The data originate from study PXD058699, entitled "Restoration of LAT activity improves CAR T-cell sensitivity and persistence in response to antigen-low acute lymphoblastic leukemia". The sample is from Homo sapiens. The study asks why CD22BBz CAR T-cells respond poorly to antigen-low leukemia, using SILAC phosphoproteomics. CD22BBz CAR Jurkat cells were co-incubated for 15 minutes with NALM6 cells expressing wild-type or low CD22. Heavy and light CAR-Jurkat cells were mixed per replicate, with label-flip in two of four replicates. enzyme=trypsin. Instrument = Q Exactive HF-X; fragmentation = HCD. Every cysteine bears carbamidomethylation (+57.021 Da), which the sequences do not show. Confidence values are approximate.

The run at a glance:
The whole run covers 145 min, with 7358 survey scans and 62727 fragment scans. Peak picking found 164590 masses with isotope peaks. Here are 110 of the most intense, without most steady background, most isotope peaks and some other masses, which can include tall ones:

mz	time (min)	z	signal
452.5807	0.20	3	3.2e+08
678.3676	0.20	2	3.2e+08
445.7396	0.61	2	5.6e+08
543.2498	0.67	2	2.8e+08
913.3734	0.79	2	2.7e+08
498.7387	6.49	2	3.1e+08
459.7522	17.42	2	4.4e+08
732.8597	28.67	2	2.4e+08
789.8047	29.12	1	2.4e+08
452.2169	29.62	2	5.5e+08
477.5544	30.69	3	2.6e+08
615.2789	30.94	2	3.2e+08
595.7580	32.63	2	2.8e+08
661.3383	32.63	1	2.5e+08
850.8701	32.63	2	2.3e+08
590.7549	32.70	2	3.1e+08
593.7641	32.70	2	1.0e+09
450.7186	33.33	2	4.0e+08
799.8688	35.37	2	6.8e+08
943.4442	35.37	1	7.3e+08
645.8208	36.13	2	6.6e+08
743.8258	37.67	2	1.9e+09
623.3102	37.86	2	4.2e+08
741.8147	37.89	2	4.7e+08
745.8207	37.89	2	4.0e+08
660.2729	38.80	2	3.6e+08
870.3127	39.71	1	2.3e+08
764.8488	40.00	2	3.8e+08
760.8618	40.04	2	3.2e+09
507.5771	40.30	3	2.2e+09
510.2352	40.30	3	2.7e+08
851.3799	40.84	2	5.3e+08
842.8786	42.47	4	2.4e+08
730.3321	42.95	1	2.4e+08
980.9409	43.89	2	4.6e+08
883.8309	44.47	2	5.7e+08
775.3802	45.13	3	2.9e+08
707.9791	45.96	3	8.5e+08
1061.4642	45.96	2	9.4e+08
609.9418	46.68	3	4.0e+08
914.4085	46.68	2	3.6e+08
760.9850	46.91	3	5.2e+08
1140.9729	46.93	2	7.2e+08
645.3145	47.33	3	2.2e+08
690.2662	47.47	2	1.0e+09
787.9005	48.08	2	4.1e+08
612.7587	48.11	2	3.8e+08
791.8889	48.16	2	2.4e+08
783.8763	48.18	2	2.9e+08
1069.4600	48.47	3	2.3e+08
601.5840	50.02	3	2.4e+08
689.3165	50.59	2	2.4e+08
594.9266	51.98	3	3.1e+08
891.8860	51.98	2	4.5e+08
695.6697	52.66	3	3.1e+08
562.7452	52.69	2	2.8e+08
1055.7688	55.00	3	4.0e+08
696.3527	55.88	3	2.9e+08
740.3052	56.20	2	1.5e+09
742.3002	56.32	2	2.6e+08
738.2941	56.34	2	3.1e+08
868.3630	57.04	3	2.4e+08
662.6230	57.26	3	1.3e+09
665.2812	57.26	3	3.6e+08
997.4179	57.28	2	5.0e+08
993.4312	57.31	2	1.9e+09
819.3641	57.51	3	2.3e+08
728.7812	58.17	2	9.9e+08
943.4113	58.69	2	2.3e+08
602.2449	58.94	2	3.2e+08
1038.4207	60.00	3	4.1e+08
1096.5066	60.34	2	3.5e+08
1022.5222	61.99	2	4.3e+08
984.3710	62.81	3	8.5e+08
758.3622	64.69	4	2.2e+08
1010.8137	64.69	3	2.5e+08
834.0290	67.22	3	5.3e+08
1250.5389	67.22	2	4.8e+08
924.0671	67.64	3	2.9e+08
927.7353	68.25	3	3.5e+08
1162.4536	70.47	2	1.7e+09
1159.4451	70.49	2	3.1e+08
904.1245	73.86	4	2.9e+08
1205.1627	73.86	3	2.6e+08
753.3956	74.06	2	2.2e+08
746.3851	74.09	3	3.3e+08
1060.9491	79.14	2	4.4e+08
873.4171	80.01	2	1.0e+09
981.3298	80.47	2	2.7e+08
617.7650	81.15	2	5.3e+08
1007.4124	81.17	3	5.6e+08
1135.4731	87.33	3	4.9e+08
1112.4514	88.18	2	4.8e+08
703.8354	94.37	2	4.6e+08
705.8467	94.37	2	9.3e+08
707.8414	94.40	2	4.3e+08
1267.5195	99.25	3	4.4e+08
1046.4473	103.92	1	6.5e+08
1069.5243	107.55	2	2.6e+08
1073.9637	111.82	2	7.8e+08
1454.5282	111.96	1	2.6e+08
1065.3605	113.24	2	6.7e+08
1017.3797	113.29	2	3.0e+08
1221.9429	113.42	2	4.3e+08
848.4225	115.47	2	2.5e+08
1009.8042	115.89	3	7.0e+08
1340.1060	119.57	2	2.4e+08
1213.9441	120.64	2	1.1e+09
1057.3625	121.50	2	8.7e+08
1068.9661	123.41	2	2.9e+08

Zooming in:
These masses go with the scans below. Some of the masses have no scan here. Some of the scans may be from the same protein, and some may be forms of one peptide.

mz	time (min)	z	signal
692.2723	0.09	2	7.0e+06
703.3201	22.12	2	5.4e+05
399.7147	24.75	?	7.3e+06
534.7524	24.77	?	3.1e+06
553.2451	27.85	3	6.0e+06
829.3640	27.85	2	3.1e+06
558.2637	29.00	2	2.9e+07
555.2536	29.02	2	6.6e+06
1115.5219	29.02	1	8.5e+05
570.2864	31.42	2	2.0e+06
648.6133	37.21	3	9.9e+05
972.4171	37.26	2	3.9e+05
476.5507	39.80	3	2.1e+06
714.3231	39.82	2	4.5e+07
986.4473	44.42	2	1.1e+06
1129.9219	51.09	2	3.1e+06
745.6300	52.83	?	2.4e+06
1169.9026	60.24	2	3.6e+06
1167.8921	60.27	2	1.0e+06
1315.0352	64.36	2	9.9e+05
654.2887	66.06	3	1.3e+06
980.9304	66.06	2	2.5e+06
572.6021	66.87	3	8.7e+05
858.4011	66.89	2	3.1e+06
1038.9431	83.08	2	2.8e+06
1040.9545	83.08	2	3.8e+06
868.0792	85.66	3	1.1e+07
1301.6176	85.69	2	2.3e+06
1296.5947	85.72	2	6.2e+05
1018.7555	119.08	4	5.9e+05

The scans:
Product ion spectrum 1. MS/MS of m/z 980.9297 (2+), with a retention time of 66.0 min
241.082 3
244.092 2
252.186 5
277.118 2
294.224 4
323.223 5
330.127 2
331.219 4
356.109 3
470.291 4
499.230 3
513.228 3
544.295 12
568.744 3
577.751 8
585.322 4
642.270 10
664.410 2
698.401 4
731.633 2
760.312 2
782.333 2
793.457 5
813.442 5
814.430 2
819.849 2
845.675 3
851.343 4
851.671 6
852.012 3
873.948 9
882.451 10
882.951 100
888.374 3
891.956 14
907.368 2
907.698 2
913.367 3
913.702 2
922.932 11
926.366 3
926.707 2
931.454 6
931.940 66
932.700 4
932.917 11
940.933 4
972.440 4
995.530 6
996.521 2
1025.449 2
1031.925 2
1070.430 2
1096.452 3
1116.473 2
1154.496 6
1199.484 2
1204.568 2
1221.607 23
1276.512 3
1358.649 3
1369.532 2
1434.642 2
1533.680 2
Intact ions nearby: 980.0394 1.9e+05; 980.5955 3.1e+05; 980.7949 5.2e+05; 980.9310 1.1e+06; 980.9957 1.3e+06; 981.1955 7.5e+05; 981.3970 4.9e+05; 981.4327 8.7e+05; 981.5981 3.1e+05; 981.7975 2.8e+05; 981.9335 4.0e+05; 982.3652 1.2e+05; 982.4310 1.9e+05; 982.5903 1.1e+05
Assignments: [(294.224, "y2"), (664.410, "y5"), (793.457, "y6"), (1221.607, "y10"), (330.127, "b2"), (331.219, "b3-H3PO4"), (642.270, "b6-H3PO4"), (1070.430, "b10-H3PO4"), (931.940, "precursor-H3PO4++")]
Potential peptides:
#1 R[Label:13C(6)]S[Phospho]VSGS[Phospho]PESDELQELR[Label:13C(6)] (75%)
#2 R[Label:13C(6)]S[Phospho]VS[Phospho]GSPESDELQELR[Label:13C(6)] (5%)
#3 none of these (20%)

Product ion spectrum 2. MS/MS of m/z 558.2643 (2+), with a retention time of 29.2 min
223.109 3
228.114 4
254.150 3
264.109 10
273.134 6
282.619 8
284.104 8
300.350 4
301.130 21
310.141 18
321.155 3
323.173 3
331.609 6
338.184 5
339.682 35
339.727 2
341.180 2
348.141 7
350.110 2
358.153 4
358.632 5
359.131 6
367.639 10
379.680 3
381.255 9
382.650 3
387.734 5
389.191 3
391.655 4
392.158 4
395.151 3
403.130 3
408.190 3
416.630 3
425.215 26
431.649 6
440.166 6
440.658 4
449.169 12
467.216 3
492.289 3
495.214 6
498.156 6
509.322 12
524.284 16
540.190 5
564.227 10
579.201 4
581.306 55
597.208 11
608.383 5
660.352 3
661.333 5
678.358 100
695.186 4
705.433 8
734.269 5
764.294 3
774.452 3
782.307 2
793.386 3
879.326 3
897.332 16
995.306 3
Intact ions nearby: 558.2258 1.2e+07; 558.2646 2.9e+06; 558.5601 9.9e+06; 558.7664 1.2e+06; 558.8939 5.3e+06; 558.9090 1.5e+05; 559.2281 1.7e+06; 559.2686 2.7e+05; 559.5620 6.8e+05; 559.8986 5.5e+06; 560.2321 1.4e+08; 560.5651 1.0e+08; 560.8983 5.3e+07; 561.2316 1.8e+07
Assignments: [(381.255, "y3"), (509.322, "y4"), (608.383, "y5"), (705.433, "y6"), (492.289, "y4-NH3"), (774.452, "y7-H3PO4"), (387.734, "y7-H3PO4++")]
Potential peptides:
#1 ENS[Phospho]PVQSIR[Label:13C(6)] (85%)
#2 none of these (15%)

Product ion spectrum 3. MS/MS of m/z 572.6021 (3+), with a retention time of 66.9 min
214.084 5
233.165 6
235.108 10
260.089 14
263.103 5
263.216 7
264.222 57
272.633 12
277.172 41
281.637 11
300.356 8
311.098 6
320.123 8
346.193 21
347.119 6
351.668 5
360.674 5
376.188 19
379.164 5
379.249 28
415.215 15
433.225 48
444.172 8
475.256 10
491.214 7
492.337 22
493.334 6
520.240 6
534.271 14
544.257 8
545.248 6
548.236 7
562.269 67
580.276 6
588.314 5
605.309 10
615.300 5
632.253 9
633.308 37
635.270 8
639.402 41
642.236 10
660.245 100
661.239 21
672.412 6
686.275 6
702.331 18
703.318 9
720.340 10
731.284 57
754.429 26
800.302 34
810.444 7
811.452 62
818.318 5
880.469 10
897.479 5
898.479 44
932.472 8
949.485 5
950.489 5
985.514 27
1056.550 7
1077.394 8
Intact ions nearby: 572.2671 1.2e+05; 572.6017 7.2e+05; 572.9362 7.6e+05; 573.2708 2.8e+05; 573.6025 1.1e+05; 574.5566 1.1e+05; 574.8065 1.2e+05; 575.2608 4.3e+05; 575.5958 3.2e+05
Assignments: [(264.222, "y2"), (379.249, "y3"), (492.337, "y4"), (639.402, "y5"), (754.429, "y6"), (811.452, "y7"), (898.479, "y8"), (985.514, "y9"), (1056.550, "y10"), (277.172, "b2"), (444.172, "b3"), (660.245, "b5"), (731.284, "b6"), (818.318, "b7"), (1077.394, "b10"), (880.469, "y8-H2O"), (346.193, "b3-H3PO4"), (433.225, "b4-H3PO4"), (562.269, "b5-H3PO4"), (642.236, "b5-H2O"), (281.637, "b5-H3PO4++"), (633.308, "b6-H3PO4"), (720.340, "b7-H3PO4"), (800.302, "b7-H2O"), (360.674, "b7-H3PO4++"), (632.253, "a5"), (235.108, "DF-CO internal"), (260.089, "SGD internal"), (263.103, "DF internal"), (320.123, "GDF internal"), (347.119, "SSGD internal"), (376.188, "DFL internal"), (491.214, "DFLD internal")]
Potential peptides:
#1 R[Label:13C(6)]NS[Phospho]SEASSGDFLDLK[Label:2H(4)] (95%)

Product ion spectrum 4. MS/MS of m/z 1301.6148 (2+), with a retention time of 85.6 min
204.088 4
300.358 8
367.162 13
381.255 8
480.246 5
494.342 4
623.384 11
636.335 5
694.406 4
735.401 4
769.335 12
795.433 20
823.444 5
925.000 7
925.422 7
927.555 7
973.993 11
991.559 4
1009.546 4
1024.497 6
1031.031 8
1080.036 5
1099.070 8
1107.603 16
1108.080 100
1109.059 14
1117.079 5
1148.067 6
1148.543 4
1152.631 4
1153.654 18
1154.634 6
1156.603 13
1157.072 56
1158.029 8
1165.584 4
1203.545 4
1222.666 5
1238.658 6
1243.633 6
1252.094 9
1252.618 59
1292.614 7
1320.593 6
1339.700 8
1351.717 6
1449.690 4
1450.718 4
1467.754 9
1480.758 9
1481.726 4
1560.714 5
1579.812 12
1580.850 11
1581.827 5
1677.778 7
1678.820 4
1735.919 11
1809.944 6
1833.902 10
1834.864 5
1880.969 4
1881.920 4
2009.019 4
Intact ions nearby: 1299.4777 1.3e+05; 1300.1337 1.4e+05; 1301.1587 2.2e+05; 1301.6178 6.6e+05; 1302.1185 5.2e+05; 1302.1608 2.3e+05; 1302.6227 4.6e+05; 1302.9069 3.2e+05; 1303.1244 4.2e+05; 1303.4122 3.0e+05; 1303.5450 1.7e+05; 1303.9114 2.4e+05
Assignments: [(381.255, "y3"), (494.342, "y4"), (623.384, "y5"), (795.433, "y7"), (927.555, "y8"), (1153.654, "y10"), (1449.690, "y12"), (1833.902, "y16"), (973.993, "y17++"), (1080.036, "y19++"), (1157.072, "y21++"), (769.335, "b8"), (925.422, "b10"), (1024.497, "b11"), (1222.666, "y11-H3PO4"), (1351.717, "y12-H3PO4"), (1480.758, "y13-H3PO4"), (1560.714, "y13-H2O"), (1579.812, "y14-H3PO4"), (1735.919, "y16-H3PO4"), (925.000, "y17-H3PO4++"), (1108.080, "y21-H3PO4++"), (1148.067, "y21-H2O++"), (1148.543, "y21-NH3++"), (1165.584, "y22-H3PO4++"), (1252.618, "precursor-H3PO4++"), (1292.614, "precursor-H2O++"), (367.162, "DPGP internal"), (480.246, "PGPDI internal")]
Potential peptides:
#1 SSDPGPDIGVVEES[Phospho]PEK[Label:2H(4)]GDEISLR[Label:13C(6)] (99%)

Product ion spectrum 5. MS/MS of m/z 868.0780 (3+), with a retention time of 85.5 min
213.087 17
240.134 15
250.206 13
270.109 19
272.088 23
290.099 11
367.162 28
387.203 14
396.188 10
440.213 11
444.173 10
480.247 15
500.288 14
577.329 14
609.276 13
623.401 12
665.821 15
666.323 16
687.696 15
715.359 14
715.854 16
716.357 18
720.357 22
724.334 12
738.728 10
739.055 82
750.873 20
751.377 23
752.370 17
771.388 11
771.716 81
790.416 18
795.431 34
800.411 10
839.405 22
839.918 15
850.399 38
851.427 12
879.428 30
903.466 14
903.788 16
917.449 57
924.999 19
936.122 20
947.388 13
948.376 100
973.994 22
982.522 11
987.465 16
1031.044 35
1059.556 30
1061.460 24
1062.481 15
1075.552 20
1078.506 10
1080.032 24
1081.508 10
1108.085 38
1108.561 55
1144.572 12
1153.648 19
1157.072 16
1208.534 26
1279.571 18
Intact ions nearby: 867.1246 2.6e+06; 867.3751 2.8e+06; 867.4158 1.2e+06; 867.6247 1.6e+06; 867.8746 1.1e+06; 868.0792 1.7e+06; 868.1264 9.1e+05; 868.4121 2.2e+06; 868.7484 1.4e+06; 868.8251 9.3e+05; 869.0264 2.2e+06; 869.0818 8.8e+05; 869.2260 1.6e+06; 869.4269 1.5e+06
Same neutral mass as scan 4, in a different charge state and at about the same time. Shared peaks include that scan's y7, y10, y17++, y19++ and y21++.
Assignments: [(795.431, "y7"), (1153.648, "y10"), (577.329, "y10++"), (839.405, "y14++"), (917.449, "y16++"), (973.994, "y17++"), (1080.032, "y19++"), (1157.072, "y21++"), (771.716, "y21+++"), (290.099, "b3"), (444.173, "b5"), (790.416, "y14-H3PO4++"), (924.999, "y17-H3PO4++"), (982.522, "y18-H3PO4++"), (1031.044, "y19-H3PO4++"), (1059.556, "y20-H3PO4++"), (1108.085, "y21-H3PO4++"), (272.088, "b3-H2O"), (270.109, "DPG internal"), (367.162, "DPGP internal"), (480.247, "PGPDI internal")]
Potential peptides:
#1 SSDPGPDIGVVEES[Phospho]PEK[Label:2H(4)]GDEISLR[Label:13C(6)] (90%)

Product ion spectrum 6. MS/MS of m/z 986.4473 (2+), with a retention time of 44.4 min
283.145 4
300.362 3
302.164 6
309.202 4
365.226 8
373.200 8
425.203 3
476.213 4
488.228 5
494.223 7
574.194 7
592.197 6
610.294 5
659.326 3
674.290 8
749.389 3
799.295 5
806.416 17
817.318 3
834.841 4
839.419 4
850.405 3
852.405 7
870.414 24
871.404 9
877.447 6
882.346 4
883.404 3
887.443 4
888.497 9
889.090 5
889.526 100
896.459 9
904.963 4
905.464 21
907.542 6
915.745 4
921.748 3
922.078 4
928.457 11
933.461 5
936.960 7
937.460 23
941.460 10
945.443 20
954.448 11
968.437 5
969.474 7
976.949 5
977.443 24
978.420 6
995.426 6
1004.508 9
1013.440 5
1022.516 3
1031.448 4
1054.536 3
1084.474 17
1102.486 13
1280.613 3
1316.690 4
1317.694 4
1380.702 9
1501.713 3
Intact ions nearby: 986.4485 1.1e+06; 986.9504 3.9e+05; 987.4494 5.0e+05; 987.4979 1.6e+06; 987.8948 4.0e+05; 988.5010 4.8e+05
Assignments: [(870.414, "y7"), (969.474, "y8"), (817.318, "b5"), (1102.486, "b7"), (852.405, "y7-H2O"), (871.404, "y13-H3PO4++"), (1004.508, "b7-H3PO4"), (1084.474, "b7-H2O"), (937.460, "precursor-H3PO4++"), (977.443, "precursor-H2O++")]
Potential peptides:
#1 K[Label:2H(4)]IT[Phospho]FY[Phospho]WVDTTEWSK[Label:2H(4)] (60%)
#2 none of these (40%)

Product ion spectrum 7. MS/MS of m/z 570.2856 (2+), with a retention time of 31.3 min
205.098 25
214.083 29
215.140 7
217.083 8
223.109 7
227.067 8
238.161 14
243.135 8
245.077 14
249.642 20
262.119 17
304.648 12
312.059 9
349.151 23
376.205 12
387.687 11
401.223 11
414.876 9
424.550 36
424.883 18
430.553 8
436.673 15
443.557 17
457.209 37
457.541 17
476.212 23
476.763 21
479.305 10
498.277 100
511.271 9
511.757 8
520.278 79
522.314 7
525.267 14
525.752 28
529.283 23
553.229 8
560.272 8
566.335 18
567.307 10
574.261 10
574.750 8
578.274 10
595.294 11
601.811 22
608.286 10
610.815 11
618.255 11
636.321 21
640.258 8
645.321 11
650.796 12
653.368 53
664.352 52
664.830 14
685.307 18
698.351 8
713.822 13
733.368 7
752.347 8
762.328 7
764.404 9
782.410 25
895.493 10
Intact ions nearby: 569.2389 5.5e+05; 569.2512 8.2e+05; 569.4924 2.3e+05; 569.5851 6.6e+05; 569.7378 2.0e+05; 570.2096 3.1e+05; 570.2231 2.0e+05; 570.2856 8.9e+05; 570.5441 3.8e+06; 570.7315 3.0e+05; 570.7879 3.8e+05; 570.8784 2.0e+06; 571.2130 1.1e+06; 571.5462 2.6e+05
Assignments: [(479.305, "y4"), (566.335, "y5"), (653.368, "y6"), (782.410, "y7"), (895.493, "y8"), (245.077, "b2"), (764.404, "y7-H2O"), (227.067, "b2-H2O"), (217.083, "a2")]
Potential peptides:
#1 EDLESSGLQR[Label:13C(6)] (90%)

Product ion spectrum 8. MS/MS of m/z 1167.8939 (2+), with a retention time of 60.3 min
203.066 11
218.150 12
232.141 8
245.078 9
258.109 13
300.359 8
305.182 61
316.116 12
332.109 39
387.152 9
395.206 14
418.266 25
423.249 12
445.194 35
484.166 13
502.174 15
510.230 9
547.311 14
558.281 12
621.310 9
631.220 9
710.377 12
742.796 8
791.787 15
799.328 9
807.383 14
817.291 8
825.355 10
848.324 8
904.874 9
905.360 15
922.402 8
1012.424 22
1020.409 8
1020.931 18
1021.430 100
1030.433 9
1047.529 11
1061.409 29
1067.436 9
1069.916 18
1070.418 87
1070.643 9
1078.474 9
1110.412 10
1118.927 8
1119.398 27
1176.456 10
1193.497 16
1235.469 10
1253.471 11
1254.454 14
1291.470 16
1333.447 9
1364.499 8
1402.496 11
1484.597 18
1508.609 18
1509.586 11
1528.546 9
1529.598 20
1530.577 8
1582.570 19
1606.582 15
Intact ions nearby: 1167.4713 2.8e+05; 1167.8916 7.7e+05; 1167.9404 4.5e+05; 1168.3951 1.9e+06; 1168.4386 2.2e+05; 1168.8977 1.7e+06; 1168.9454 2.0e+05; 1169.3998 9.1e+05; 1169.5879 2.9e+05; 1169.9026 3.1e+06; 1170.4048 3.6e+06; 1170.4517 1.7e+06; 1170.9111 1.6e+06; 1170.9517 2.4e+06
Assignments: [(218.150, "y2"), (305.182, "y3"), (418.266, "y4"), (547.311, "y5"), (710.377, "y6"), (258.109, "b3"), (387.152, "b4"), (502.174, "b5"), (631.220, "b6"), (817.291, "b8"), (807.383, "y7-H2O"), (1176.456, "y10-H3PO4"), (1291.470, "y11-H3PO4"), (1606.582, "y14-H3PO4"), (484.166, "b5-H2O"), (316.116, "GEE internal")]
Potential peptides:
#1 AGEEDEGEEDS[Phospho]DS[Phospho]DYEISAK (90%)
#2 AGEEDEGEEDSDS[Phospho]DY[Phospho]EISAK (5%)

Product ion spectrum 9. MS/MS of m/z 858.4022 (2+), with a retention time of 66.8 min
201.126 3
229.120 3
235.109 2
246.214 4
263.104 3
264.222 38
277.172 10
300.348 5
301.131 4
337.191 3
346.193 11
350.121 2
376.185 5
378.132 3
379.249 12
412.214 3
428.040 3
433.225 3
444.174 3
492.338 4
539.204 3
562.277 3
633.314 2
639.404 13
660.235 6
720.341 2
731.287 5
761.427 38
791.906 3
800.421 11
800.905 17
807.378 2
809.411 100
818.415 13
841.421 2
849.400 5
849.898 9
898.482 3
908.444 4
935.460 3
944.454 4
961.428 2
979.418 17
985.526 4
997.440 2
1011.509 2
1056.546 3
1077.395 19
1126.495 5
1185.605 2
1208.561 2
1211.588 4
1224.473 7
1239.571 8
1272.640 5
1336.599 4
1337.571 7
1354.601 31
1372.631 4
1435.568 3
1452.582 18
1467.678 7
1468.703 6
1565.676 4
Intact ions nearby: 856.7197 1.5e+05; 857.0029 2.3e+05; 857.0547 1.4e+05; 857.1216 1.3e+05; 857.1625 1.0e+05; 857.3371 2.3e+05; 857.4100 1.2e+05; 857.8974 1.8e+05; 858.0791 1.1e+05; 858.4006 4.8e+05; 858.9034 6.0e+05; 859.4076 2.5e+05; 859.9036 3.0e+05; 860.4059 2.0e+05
The same neutral mass as scan 3, at another charge and at about the same time. The peaks in common include that scan's b10, y2, y3, y4, y5, y8, y9 and y10.
Assignments: [(264.222, "y2"), (379.249, "y3"), (492.338, "y4"), (639.404, "y5"), (898.482, "y8"), (985.526, "y9"), (1056.546, "y10"), (1185.605, "y11"), (1272.640, "y12"), (277.172, "b2"), (444.174, "b3"), (660.235, "b5"), (731.287, "b6"), (1077.395, "b10"), (539.204, "b10++"), (1224.473, "b11"), (1337.571, "b12"), (1452.582, "b13"), (1565.676, "b14"), (246.214, "y2-H2O"), (346.193, "b3-H3PO4"), (433.225, "b4-H3PO4"), (562.277, "b5-H3PO4"), (633.314, "b6-H3PO4"), (720.341, "b7-H3PO4"), (807.378, "b8-H3PO4"), (979.418, "b10-H3PO4"), (1126.495, "b11-H3PO4"), (1239.571, "b12-H3PO4"), (1354.601, "b13-H3PO4"), (1435.568, "b13-NH3"), (1467.678, "b14-H3PO4"), (809.411, "precursor-H3PO4++"), (849.400, "precursor-H2O++"), (849.898, "precursor-NH3++"), (201.126, "LD-CO internal"), (229.120, "LD internal"), (235.109, "DF-CO internal"), (263.104, "DF internal")]
Potential peptides:
#1 R[Label:13C(6)]NS[Phospho]SEASSGDFLDLK[Label:2H(4)] (98%)

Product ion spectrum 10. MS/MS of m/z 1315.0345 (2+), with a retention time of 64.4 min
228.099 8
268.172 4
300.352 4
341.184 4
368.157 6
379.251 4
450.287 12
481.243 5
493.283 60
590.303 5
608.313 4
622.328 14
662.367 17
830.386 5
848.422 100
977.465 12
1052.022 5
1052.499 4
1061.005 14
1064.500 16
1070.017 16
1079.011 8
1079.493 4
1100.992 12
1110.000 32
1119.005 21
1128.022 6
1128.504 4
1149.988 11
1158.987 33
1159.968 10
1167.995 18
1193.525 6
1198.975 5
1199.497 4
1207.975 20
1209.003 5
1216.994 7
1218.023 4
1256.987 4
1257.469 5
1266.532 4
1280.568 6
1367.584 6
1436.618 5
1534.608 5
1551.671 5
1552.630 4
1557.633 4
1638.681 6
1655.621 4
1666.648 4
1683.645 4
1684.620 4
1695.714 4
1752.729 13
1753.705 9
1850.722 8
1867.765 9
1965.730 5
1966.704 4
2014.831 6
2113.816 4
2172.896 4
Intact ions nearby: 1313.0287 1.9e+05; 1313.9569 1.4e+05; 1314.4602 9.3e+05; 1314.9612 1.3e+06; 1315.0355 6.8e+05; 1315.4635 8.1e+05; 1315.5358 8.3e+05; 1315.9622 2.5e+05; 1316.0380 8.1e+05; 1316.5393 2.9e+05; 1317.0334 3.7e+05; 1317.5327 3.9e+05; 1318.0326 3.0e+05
Assignments: [(268.172, "y2"), (493.283, "y4"), (622.328, "y5"), (848.422, "y7"), (977.465, "y8"), (1064.500, "y9"), (1193.525, "y10"), (1280.568, "y11"), (1367.584, "y12"), (1534.608, "y13"), (1850.722, "y17"), (1965.730, "y18"), (1436.618, "y13-H3PO4"), (1551.671, "y14-H3PO4"), (1638.681, "y15-H3PO4"), (1695.714, "y16-H3PO4"), (1752.729, "y17-H3PO4"), (1867.765, "y18-H3PO4"), (2014.831, "y19-H3PO4"), (2172.896, "y21-H3PO4"), (228.099, "b3-H2O"), (341.184, "b4-H2O"), (1683.645, "b18-H3PO4")]
Potential peptides:
#1 GSTISAFDGGSDS[Phospho]SSESEPEEPQSR[Label:13C(6)] (85%)
#2 GSTISAFDGGSDSS[Phospho]SESEPEEPQSR[Label:13C(6)] (15%)

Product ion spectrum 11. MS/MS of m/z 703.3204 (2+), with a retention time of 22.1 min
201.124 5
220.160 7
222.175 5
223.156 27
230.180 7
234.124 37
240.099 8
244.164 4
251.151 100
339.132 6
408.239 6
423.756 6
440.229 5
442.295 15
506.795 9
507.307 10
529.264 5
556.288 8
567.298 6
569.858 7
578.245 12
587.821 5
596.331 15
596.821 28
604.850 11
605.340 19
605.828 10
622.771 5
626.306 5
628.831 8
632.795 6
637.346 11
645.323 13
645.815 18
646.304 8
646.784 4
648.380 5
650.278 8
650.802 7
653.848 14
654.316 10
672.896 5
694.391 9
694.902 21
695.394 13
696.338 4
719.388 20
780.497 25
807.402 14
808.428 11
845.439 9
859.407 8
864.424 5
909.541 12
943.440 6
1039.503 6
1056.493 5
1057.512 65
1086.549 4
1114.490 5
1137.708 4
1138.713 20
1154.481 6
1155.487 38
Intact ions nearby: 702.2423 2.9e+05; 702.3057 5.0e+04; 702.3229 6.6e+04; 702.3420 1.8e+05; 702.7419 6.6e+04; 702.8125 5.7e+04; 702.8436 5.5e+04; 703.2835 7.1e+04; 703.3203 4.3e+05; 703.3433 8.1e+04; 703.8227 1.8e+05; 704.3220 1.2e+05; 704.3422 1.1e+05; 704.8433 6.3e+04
Assignments: [(408.239, "y4"), (507.307, "y5"), (719.388, "y7"), (1155.487, "y11"), (578.245, "y11++"), (646.784, "y12++"), (251.151, "b2"), (845.439, "y9-H3PO4"), (1057.512, "y11-H3PO4"), (529.264, "y11-H3PO4++"), (223.156, "a2")]
Potential peptides:
#1 LHPDGS[Phospho]PDVAGEK[Label:2H(4)] (99%)

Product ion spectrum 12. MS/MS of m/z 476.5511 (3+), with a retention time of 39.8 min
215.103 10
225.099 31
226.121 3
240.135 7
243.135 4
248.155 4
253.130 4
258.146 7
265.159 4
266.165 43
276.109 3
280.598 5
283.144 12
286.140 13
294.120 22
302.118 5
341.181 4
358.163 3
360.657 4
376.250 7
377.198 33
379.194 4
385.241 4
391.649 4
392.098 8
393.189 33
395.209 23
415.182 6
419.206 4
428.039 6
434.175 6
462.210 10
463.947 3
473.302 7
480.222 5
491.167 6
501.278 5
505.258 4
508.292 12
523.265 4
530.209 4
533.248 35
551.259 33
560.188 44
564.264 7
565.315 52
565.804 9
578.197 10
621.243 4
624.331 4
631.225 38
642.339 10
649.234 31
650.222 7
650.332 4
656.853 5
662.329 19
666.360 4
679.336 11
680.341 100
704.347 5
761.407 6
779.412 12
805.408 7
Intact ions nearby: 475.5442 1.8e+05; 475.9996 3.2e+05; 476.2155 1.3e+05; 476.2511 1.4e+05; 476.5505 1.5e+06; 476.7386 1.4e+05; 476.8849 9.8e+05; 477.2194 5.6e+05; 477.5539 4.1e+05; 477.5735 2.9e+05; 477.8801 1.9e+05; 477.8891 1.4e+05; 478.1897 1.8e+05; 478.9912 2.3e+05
Assignments: [(266.165, "y2"), (395.209, "y3"), (508.292, "y4"), (565.315, "y5"), (680.341, "y6"), (779.412, "y7"), (225.099, "b2"), (392.098, "b3"), (491.167, "b4"), (578.197, "b5"), (649.234, "b6"), (248.155, "y2-H2O"), (377.198, "y3-H2O"), (662.329, "y6-H2O"), (761.407, "y7-H2O"), (294.120, "b3-H3PO4"), (393.189, "b4-H3PO4"), (480.222, "b5-H3PO4"), (560.188, "b5-H2O"), (280.598, "b5-H2O++"), (551.259, "b6-H3PO4"), (631.225, "b6-H2O"), (650.332, "b7-H3PO4"), (621.243, "a6"), (215.103, "VD internal"), (240.135, "VSA-H2O internal"), (243.135, "LE internal"), (258.146, "VSA internal"), (286.140, "AVD internal"), (358.163, "LED internal"), (415.182, "DGLE internal")]
Potential peptides:
#1 SHS[Phospho]VSAVDGLEDK[Label:2H(4)] (95%)

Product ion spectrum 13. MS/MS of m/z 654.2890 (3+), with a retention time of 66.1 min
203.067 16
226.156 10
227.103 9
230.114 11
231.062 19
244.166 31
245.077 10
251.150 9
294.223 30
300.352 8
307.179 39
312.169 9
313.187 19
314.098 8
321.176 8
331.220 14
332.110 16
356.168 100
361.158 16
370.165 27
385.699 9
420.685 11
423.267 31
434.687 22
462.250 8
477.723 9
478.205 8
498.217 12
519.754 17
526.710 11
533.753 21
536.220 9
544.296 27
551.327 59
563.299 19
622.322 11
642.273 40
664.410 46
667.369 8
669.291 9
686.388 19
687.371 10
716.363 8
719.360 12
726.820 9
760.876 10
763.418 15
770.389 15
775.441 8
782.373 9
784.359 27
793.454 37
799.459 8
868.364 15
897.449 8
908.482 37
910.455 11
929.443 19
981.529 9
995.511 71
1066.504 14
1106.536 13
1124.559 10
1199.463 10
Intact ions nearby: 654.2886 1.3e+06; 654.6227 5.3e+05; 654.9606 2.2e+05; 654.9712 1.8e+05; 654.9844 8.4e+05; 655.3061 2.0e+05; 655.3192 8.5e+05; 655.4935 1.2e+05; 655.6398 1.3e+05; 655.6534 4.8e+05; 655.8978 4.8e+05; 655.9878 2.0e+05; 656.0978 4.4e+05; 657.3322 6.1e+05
Assignments: [(294.223, "y2"), (423.267, "y3"), (551.327, "y4"), (664.410, "y5"), (793.454, "y6"), (908.482, "y7"), (995.511, "y8"), (1124.559, "y9"), (775.441, "y6-H2O"), (1106.536, "y9-H2O"), (331.220, "b3-H3PO4"), (498.217, "b4-H2O"), (642.273, "b6-H3PO4"), (370.165, "b7-H3PO4++"), (868.364, "b8-H3PO4"), (434.687, "b8-H3PO4++"), (478.205, "b9-H3PO4++"), (1199.463, "b11-H3PO4"), (203.067, "SD internal"), (227.103, "PE internal"), (245.077, "DE internal"), (314.098, "ESD-H2O internal"), (332.110, "ESD internal")]
Potential peptides:
#1 R[Label:13C(6)]S[Phospho]VSGS[Phospho]PESDELQELR[Label:13C(6)] (65%)
#2 R[Label:13C(6)]S[Phospho]VS[Phospho]GSPESDELQELR[Label:13C(6)] (15%)
#3 R[Label:13C(6)]SVS[Phospho]GS[Phospho]PESDELQELR[Label:13C(6)] (15%)

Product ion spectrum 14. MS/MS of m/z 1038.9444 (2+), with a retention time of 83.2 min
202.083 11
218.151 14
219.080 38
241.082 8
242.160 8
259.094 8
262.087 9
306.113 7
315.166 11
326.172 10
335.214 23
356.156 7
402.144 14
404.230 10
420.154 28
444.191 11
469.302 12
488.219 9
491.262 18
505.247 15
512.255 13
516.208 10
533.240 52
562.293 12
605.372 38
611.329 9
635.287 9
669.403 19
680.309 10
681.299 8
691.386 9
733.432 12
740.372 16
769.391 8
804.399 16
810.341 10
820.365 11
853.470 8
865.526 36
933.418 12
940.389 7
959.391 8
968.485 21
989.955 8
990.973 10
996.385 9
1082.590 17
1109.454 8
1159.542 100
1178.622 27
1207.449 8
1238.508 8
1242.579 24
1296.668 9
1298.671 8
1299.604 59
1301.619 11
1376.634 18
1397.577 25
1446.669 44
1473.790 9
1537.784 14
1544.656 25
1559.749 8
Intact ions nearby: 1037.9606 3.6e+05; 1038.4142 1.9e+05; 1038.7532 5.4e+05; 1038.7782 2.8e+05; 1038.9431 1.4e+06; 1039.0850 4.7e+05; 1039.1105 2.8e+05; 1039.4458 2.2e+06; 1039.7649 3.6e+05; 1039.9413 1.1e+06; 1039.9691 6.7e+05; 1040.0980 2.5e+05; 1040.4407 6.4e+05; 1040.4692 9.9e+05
Assignments: [(218.151, "y2"), (404.230, "y3"), (491.262, "y4"), (804.399, "y7"), (1159.542, "y10"), (1397.577, "y12"), (1544.656, "y13"), (219.080, "b2"), (306.113, "b3"), (420.154, "b4"), (533.240, "b5"), (680.309, "b6"), (1242.579, "y11-H3PO4"), (1299.604, "y12-H3PO4"), (1446.669, "y13-H3PO4"), (1559.749, "y14-H3PO4"), (356.156, "b4-CH4SO"), (402.144, "b4-H2O"), (820.365, "b8-H3PO4"), (505.247, "a5"), (989.955, "precursor-H3PO4++"), (202.083, "SN internal"), (241.082, "EE-H2O internal"), (259.094, "EE internal"), (315.166, "SNI internal")]
Potential peptides:
#1 M[Oxidation]ASNIFGT[Phospho]PEENQASWAK (99%)

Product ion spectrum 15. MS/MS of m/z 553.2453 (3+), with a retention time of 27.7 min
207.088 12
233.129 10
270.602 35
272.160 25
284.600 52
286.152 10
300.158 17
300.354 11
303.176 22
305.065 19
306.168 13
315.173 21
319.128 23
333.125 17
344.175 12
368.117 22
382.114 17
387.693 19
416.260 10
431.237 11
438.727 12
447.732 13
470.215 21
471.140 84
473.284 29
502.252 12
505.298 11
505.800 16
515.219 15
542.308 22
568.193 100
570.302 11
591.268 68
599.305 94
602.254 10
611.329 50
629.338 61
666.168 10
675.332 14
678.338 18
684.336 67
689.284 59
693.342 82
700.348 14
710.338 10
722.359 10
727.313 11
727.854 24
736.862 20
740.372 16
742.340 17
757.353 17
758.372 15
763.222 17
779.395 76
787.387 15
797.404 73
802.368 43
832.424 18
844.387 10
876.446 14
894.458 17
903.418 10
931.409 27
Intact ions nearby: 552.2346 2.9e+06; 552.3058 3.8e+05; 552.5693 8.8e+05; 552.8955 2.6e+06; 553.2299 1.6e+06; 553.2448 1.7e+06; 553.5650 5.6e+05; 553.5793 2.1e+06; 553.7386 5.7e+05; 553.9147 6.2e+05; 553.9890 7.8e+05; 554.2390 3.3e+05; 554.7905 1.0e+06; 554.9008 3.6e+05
Assignments: [(303.176, "y2"), (416.260, "y3"), (473.284, "y4"), (727.313, "y6"), (689.284, "b7"), (802.368, "b8"), (931.409, "b9"), (286.152, "y2-NH3"), (542.308, "y5-H3PO4"), (629.338, "y6-H3PO4"), (315.173, "y6-H3PO4++"), (758.372, "y7-H3PO4"), (693.342, "y13-H3PO4++"), (736.862, "y14-H3PO4++"), (903.418, "a9")]
Potential peptides:
#1 SSGGREDLESS[Phospho]GLQR (85%)
#2 SSGGREDLES[Phospho]SGLQR (15%)

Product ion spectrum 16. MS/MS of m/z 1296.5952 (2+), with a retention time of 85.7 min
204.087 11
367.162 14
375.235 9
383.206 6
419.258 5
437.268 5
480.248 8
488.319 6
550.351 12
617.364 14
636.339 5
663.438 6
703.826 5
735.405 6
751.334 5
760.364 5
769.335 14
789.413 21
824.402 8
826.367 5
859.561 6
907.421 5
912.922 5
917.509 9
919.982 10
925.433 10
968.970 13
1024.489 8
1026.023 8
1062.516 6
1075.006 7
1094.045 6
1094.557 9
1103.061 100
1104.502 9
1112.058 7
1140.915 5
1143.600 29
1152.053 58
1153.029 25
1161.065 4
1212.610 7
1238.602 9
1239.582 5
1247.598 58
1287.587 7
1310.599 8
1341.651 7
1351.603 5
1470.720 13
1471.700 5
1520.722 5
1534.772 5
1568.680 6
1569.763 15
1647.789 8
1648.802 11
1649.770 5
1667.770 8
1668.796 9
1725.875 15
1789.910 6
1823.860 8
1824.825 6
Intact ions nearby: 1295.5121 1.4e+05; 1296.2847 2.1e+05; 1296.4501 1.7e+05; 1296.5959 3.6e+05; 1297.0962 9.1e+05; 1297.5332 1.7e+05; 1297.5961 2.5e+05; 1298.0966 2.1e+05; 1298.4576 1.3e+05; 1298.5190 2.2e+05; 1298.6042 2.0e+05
Relative to scan 5, this peptide measures about 10.04 Da lighter. Shifted by that mass, divided by the ion's charge: that scan's y10 to 1143.600, y17++ to 968.970, y19++ to 1075.006, y21++ to 1152.053.
Assignments: [(375.235, "y3"), (488.319, "y4"), (617.364, "y5"), (789.413, "y7"), (917.509, "y8"), (1143.600, "y10"), (1310.599, "y11"), (1568.680, "y13"), (1667.770, "y14"), (1823.860, "y16"), (968.970, "y17++"), (1075.006, "y19++"), (1152.053, "y21++"), (769.335, "b8"), (826.367, "b9"), (925.433, "b10"), (1024.489, "b11"), (1212.610, "y11-H3PO4"), (1341.651, "y12-H3PO4"), (1470.720, "y13-H3PO4"), (1569.763, "y14-H3PO4"), (1649.770, "y14-H2O"), (1725.875, "y16-H3PO4"), (919.982, "y17-H3PO4++"), (1026.023, "y19-H3PO4++"), (1103.061, "y21-H3PO4++"), (751.334, "b8-H2O"), (907.421, "b10-H2O"), (1351.603, "b14-H3PO4"), (1247.598, "precursor-H3PO4++"), (1287.587, "precursor-H2O++"), (367.162, "DPGP internal"), (480.248, "PGPDI internal")]
Potential peptides:
#1 SSDPGPDIGVVEES[Phospho]PEKGDEISLR (99%)

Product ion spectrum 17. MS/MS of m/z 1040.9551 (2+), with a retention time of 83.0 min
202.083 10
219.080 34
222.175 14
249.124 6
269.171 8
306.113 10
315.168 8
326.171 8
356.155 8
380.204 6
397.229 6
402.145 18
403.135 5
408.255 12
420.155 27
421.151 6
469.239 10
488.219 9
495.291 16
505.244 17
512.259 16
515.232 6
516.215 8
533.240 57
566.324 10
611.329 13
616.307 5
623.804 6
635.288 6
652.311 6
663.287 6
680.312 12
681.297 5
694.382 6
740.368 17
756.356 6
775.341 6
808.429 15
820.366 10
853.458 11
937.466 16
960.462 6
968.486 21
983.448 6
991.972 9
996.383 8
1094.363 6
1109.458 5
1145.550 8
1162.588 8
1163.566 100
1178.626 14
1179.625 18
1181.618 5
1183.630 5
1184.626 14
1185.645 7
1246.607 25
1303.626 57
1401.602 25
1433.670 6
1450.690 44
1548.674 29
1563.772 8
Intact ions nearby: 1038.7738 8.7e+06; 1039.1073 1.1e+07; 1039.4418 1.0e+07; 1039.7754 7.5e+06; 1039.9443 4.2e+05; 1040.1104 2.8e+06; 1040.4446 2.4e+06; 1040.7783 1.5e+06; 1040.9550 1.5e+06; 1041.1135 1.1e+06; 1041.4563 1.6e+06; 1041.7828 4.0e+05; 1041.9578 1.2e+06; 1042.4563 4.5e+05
Against scan 14, this peptide measures about 4.02 Da heavier. Shared peaks include scan 14's b2, b3, b4, b5 and b6. Shifted by that mass: that scan's y2 to 222.175, y3 to 408.255, y4 to 495.291, y7 to 808.429, y10 to 1163.566.
Assignments: [(222.175, "y2"), (408.255, "y3"), (495.291, "y4"), (566.324, "y5"), (694.382, "y6"), (808.429, "y7"), (937.466, "y8"), (1163.566, "y10"), (1401.602, "y12"), (1548.674, "y13"), (219.080, "b2"), (306.113, "b3"), (420.155, "b4"), (533.240, "b5"), (680.312, "b6"), (1145.550, "y10-H2O"), (1246.607, "y11-H3PO4"), (623.804, "y11-H3PO4++"), (1303.626, "y12-H3PO4"), (652.311, "y12-H3PO4++"), (1450.690, "y13-H3PO4"), (1563.772, "y14-H3PO4"), (356.155, "b4-CH4SO"), (402.145, "b4-H2O"), (469.239, "b5-CH4SO"), (515.232, "b5-H2O"), (516.215, "b5-NH3"), (616.307, "b6-CH4SO"), (663.287, "b6-NH3"), (820.366, "b8-H3PO4"), (505.244, "a5"), (991.972, "precursor-H3PO4++"), (202.083, "SN internal"), (315.168, "SNI internal")]
Potential peptides:
#1 M[Oxidation]ASNIFGT[Phospho]PEENQASWAK[Label:2H(4)] (99%)

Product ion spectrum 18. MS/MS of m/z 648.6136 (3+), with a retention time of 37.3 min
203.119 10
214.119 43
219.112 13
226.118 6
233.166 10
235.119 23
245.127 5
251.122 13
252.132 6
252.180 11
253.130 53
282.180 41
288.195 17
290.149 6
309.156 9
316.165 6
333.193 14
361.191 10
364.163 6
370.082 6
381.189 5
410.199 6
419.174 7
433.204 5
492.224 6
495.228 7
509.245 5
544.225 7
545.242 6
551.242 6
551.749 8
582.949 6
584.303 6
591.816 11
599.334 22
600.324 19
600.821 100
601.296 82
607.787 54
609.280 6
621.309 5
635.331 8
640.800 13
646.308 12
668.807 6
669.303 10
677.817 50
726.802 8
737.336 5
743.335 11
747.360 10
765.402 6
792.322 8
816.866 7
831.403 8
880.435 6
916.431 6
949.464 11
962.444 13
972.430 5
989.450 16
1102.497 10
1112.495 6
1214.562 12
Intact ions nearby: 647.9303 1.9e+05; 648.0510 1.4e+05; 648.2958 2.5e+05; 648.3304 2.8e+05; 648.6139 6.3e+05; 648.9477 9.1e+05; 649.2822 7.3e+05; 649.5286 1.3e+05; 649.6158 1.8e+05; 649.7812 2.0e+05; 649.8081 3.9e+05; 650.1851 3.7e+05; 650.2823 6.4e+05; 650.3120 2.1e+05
Assignments: [(253.130, "y2"), (381.189, "y3"), (509.245, "y4"), (646.308, "y5"), (747.360, "y6"), (989.450, "y8"), (495.228, "y8++"), (1214.562, "y10"), (607.787, "y10++"), (726.802, "y12++"), (792.322, "y13++"), (214.119, "b3"), (361.191, "b4"), (492.224, "b5"), (235.119, "y2-H2O"), (364.163, "y3-NH3"), (972.430, "y8-NH3"), (677.817, "y12-H3PO4++"), (743.335, "y13-H3PO4++"), (816.866, "y14-H3PO4++"), (669.303, "b13-H3PO4++"), (333.193, "a4"), (290.149, "AAF internal"), (370.082, "MGT[Phospho] internal")]
Potential peptides:
#1 AAAFMGT[Phospho]PQNQTHQQPH (99%)

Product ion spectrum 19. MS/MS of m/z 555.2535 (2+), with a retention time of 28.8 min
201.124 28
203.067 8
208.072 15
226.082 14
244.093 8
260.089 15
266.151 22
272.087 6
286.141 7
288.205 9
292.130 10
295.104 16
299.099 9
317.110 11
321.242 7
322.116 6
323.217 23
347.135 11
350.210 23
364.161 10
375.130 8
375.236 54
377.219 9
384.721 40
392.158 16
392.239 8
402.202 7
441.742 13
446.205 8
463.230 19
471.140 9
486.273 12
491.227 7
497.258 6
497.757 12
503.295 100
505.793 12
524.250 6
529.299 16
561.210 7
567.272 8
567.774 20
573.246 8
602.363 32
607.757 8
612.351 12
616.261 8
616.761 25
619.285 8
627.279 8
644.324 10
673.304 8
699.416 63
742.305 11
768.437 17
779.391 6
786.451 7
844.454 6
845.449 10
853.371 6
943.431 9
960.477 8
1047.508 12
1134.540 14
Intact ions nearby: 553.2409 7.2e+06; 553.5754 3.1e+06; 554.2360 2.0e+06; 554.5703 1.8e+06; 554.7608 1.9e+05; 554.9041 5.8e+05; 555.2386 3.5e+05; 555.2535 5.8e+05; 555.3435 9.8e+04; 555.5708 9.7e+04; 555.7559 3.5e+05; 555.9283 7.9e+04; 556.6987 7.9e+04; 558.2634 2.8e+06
Compared with scan 2, the neutral mass is about 6.02 Da lighter. Moved by the same mass: that scan's y3 to 375.236, y4 to 503.295, y5 to 602.363, y6 to 699.416.
Assignments: [(288.205, "y2"), (375.236, "y3"), (503.295, "y4"), (602.363, "y5"), (699.416, "y6"), (350.210, "y6++"), (244.093, "b2"), (486.273, "y4-NH3"), (768.437, "y7-H3PO4"), (384.721, "y7-H3PO4++"), (441.742, "y8-H3PO4++"), (226.082, "b2-H2O"), (201.124, "SI internal")]
Potential peptides:
#1 ENS[Phospho]PVQSIR (99%)

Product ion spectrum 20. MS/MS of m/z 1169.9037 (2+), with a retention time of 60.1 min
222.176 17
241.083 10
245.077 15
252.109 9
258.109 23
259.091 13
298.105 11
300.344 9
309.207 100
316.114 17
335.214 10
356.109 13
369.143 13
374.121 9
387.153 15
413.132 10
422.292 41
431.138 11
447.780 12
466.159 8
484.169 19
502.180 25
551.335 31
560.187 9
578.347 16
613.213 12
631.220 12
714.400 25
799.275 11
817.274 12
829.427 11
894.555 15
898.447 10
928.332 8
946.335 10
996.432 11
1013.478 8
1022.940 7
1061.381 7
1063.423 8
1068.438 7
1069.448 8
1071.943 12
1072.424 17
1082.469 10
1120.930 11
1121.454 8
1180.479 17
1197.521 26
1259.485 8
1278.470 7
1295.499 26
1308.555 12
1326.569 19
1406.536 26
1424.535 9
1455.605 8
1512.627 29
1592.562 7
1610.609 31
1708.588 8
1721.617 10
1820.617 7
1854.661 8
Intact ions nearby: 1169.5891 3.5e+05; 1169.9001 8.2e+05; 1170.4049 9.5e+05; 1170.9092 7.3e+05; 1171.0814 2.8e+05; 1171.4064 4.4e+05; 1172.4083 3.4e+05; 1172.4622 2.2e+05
Compared with scan 8, this peptide measures about 4.02 Da heavier. The peaks in common include that scan's b3, b4, b5 and b6. Shifted by that mass: scan 8's y2 to 222.176, y3 to 309.207, y4 to 422.292, y5 to 551.335, y6 to 714.400.
Assignments: [(222.176, "y2"), (309.207, "y3"), (422.292, "y4"), (551.335, "y5"), (714.400, "y6"), (829.427, "y7"), (996.432, "y8"), (1708.588, "y14"), (258.109, "b3"), (387.153, "b4"), (502.180, "b5"), (631.220, "b6"), (946.335, "b9"), (898.447, "y8-H3PO4"), (1013.478, "y9-H3PO4"), (1180.479, "y10-H3PO4"), (1295.499, "y11-H3PO4"), (1424.535, "y12-H3PO4"), (1610.609, "y14-H3PO4"), (1820.617, "y15-NH3"), (1854.661, "y16-H3PO4"), (369.143, "b4-H2O"), (484.169, "b5-H2O"), (613.213, "b6-H2O"), (799.275, "b8-H2O"), (928.332, "b9-H2O"), (1120.930, "precursor-H3PO4++"), (241.083, "EE-H2O internal"), (245.077, "ED internal"), (259.091, "EE internal"), (298.105, "GEE-H2O internal"), (316.114, "GEE internal"), (356.109, "EED-H2O internal"), (374.121, "EED internal")]
Potential peptides:
#1 AGEEDEGEEDS[Phospho]DS[Phospho]DYEISAK[Label:2H(4)] (99%)

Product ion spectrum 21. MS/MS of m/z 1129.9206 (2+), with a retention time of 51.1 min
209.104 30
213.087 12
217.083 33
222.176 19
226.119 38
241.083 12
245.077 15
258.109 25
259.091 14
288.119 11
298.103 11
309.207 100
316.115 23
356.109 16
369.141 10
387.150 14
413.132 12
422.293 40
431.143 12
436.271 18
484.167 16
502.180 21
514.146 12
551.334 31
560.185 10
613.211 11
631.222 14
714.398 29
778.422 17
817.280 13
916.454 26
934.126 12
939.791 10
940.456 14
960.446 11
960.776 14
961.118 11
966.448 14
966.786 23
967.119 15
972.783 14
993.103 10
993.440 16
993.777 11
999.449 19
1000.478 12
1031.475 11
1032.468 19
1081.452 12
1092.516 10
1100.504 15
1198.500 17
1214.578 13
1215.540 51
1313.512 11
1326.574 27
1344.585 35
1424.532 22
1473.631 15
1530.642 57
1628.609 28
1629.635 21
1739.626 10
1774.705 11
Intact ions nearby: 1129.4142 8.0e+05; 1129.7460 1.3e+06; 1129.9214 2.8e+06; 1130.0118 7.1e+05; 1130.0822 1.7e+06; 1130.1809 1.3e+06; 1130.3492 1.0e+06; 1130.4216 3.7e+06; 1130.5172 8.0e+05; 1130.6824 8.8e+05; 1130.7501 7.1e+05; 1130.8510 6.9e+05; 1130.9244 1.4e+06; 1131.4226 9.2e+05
Against scan 20, the neutral mass is about 79.97 Da lighter. Recurring here: scan 20's b4, b5, b6, y2, y3, y4, y5 and y6. Moved by the same mass: scan 20's y8 to 916.454, y14 to 1628.609.
Assignments: [(222.176, "y2"), (309.207, "y3"), (422.293, "y4"), (551.334, "y5"), (714.398, "y6"), (916.454, "y8"), (1031.475, "y9"), (1313.512, "y11"), (1628.609, "y14"), (258.109, "b3"), (387.150, "b4"), (502.180, "b5"), (631.222, "b6"), (817.280, "b8"), (1100.504, "y10-H3PO4"), (1215.540, "y11-H3PO4"), (1344.585, "y12-H3PO4"), (1424.532, "y12-H2O"), (1473.631, "y13-H3PO4"), (1530.642, "y14-H3PO4"), (1739.626, "y15-H2O"), (1774.705, "y16-H3PO4"), (369.141, "b4-H2O"), (484.167, "b5-H2O"), (613.211, "b6-H2O"), (217.083, "ED-CO internal"), (241.083, "EE-H2O internal"), (245.077, "ED internal"), (259.091, "EE internal"), (298.103, "GEE-H2O internal"), (316.115, "GEE internal"), (431.143, "GEED internal")]
Potential peptides:
#1 AGEEDEGEEDS[Phospho]DSDYEISAK[Label:2H(4)] (98%)

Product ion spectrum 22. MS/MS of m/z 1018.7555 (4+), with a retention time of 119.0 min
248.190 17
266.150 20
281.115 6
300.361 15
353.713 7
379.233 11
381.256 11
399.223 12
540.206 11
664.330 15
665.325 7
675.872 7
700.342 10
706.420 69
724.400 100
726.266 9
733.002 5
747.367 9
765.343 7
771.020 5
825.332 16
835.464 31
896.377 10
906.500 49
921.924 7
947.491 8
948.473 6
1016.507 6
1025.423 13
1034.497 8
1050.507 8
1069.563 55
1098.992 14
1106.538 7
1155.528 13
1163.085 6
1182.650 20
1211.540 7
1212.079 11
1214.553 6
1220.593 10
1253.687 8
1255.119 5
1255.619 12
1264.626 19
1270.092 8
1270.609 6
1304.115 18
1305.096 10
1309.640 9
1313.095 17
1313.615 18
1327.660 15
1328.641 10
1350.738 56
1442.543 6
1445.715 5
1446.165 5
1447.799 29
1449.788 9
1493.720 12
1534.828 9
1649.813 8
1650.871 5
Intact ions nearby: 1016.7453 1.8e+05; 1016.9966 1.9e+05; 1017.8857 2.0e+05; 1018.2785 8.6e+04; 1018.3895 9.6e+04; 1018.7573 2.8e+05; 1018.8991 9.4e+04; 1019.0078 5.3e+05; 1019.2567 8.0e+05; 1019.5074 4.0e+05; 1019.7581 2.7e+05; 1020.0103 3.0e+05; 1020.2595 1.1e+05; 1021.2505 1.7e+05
Assignments: [(381.256, "y3"), (706.420, "y6"), (353.713, "y6++"), (835.464, "y7"), (906.500, "y8"), (1069.563, "y9"), (1182.650, "y10"), (1253.687, "y11"), (1350.738, "y12"), (675.872, "y12++"), (1447.799, "y13"), (724.400, "y13++"), (1534.828, "y14"), (540.206, "b5"), (726.266, "b7"), (825.332, "b8"), (896.377, "b9"), (1025.423, "b10"), (1214.553, "b12"), (1327.660, "b13"), (664.330, "b13++"), (921.924, "b18++"), (1098.992, "b21++"), (733.002, "b21+++"), (1155.528, "b22++"), (1212.079, "b23++"), (1313.095, "b25++"), (1309.640, "b13-H2O"), (1493.720, "b15-H3PO4"), (747.367, "b15-H3PO4++"), (1106.538, "b22-H3PO4++"), (1163.085, "b23-H3PO4++"), (1220.593, "b24-H3PO4++"), (1304.115, "b25-H2O++"), (266.150, "PPA internal"), (379.233, "PPAL internal")]
Potential peptides:
#1 ADSHEGEVAEGK[Label:2H(4)]LPS[Phospho]PPGPQELLDSPPALYAEPLDSLR[Label:13C(6)] (99%)

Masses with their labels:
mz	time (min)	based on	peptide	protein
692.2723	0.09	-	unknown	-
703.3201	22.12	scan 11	LHPDGS[Phospho]PDVAGEK[Label:2H(4)]	TICRR
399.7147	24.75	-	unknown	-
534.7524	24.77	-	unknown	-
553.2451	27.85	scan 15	SSGGREDLESS[Phospho]GLQR (site uncertain)	JPT1
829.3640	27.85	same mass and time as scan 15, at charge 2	SSGGREDLESS[Phospho]GLQR (site uncertain)	JPT1
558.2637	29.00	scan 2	ENS[Phospho]PVQSIR[Label:13C(6)]	TICRR
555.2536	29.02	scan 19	ENS[Phospho]PVQSIR	TICRR
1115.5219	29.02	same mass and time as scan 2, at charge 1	ENS[Phospho]PVQSIR[Label:13C(6)]	TICRR
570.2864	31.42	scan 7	EDLESSGLQR[Label:13C(6)]	JPT1
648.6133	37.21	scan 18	AAAFMGT[Phospho]PQNQTHQQPH	TICRR
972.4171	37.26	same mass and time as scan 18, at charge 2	AAAFMGT[Phospho]PQNQTHQQPH	TICRR
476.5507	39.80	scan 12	SHS[Phospho]VSAVDGLEDK[Label:2H(4)]	TICRR
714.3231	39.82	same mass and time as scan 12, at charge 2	SHS[Phospho]VSAVDGLEDK[Label:2H(4)]	TICRR
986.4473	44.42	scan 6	K[Label:2H(4)]IT[Phospho]FY[Phospho]WVDTTEWSK[Label:2H(4)] (uncertain)	TICRR, if the peptide is right
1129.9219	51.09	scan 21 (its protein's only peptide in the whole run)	AGEEDEGEEDS[Phospho]DSDYEISAK[Label:2H(4)]	NBAS (rests on one peptide)
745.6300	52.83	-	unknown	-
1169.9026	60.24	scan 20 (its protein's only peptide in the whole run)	AGEEDEGEEDS[Phospho]DS[Phospho]DYEISAK[Label:2H(4)]	NBAS (rests on one peptide)
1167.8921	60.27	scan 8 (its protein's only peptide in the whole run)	AGEEDEGEEDS[Phospho]DS[Phospho]DYEISAK (site uncertain)	NBAS (rests on one peptide)
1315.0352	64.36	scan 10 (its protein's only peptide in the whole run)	GSTISAFDGGSDS[Phospho]SSESEPEEPQSR[Label:13C(6)] (site uncertain)	MAX (rests on one peptide)
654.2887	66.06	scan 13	R[Label:13C(6)]S[Phospho]VSGS[Phospho]PESDELQELR[Label:13C(6)] (site uncertain)	TICRR
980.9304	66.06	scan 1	R[Label:13C(6)]S[Phospho]VSGS[Phospho]PESDELQELR[Label:13C(6)] (uncertain)	TICRR, if the peptide is right
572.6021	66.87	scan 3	R[Label:13C(6)]NS[Phospho]SEASSGDFLDLK[Label:2H(4)]	JPT1
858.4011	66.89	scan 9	R[Label:13C(6)]NS[Phospho]SEASSGDFLDLK[Label:2H(4)]	JPT1
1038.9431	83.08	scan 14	M[Oxidation]ASNIFGT[Phospho]PEENQASWAK	JPT1
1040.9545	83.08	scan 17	M[Oxidation]ASNIFGT[Phospho]PEENQASWAK[Label:2H(4)]	JPT1
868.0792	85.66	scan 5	SSDPGPDIGVVEES[Phospho]PEK[Label:2H(4)]GDEISLR[Label:13C(6)]	TICRR
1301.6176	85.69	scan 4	SSDPGPDIGVVEES[Phospho]PEK[Label:2H(4)]GDEISLR[Label:13C(6)]	TICRR
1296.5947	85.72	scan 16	SSDPGPDIGVVEES[Phospho]PEKGDEISLR	TICRR
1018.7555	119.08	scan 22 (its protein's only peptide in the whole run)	ADSHEGEVAEGK[Label:2H(4)]LPS[Phospho]PPGPQELLDSPPALYAEPLDSLR[Label:13C(6)]	DOK1 (rests on one peptide)

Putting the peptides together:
- Scans 2, 4, 5, 11, 12, 13, 16, 18 and 19: 6 peptides of Treslin (TICRR, Q7Z2Z1). These scans cover residues 594-606, 833-848, 936-948, 988-1011, 1055-1063 and 1254-1270 of its 1910 residues. Scans 1 and 6 may belong here too.
- Scans 3, 7, 9, 14, 15 and 17: 4 peptides of Jupiter microtubule associated homolog 1 (JPT1, Q9UK76). These scans cover residues 47-64 and 70-99 of its 154 residues.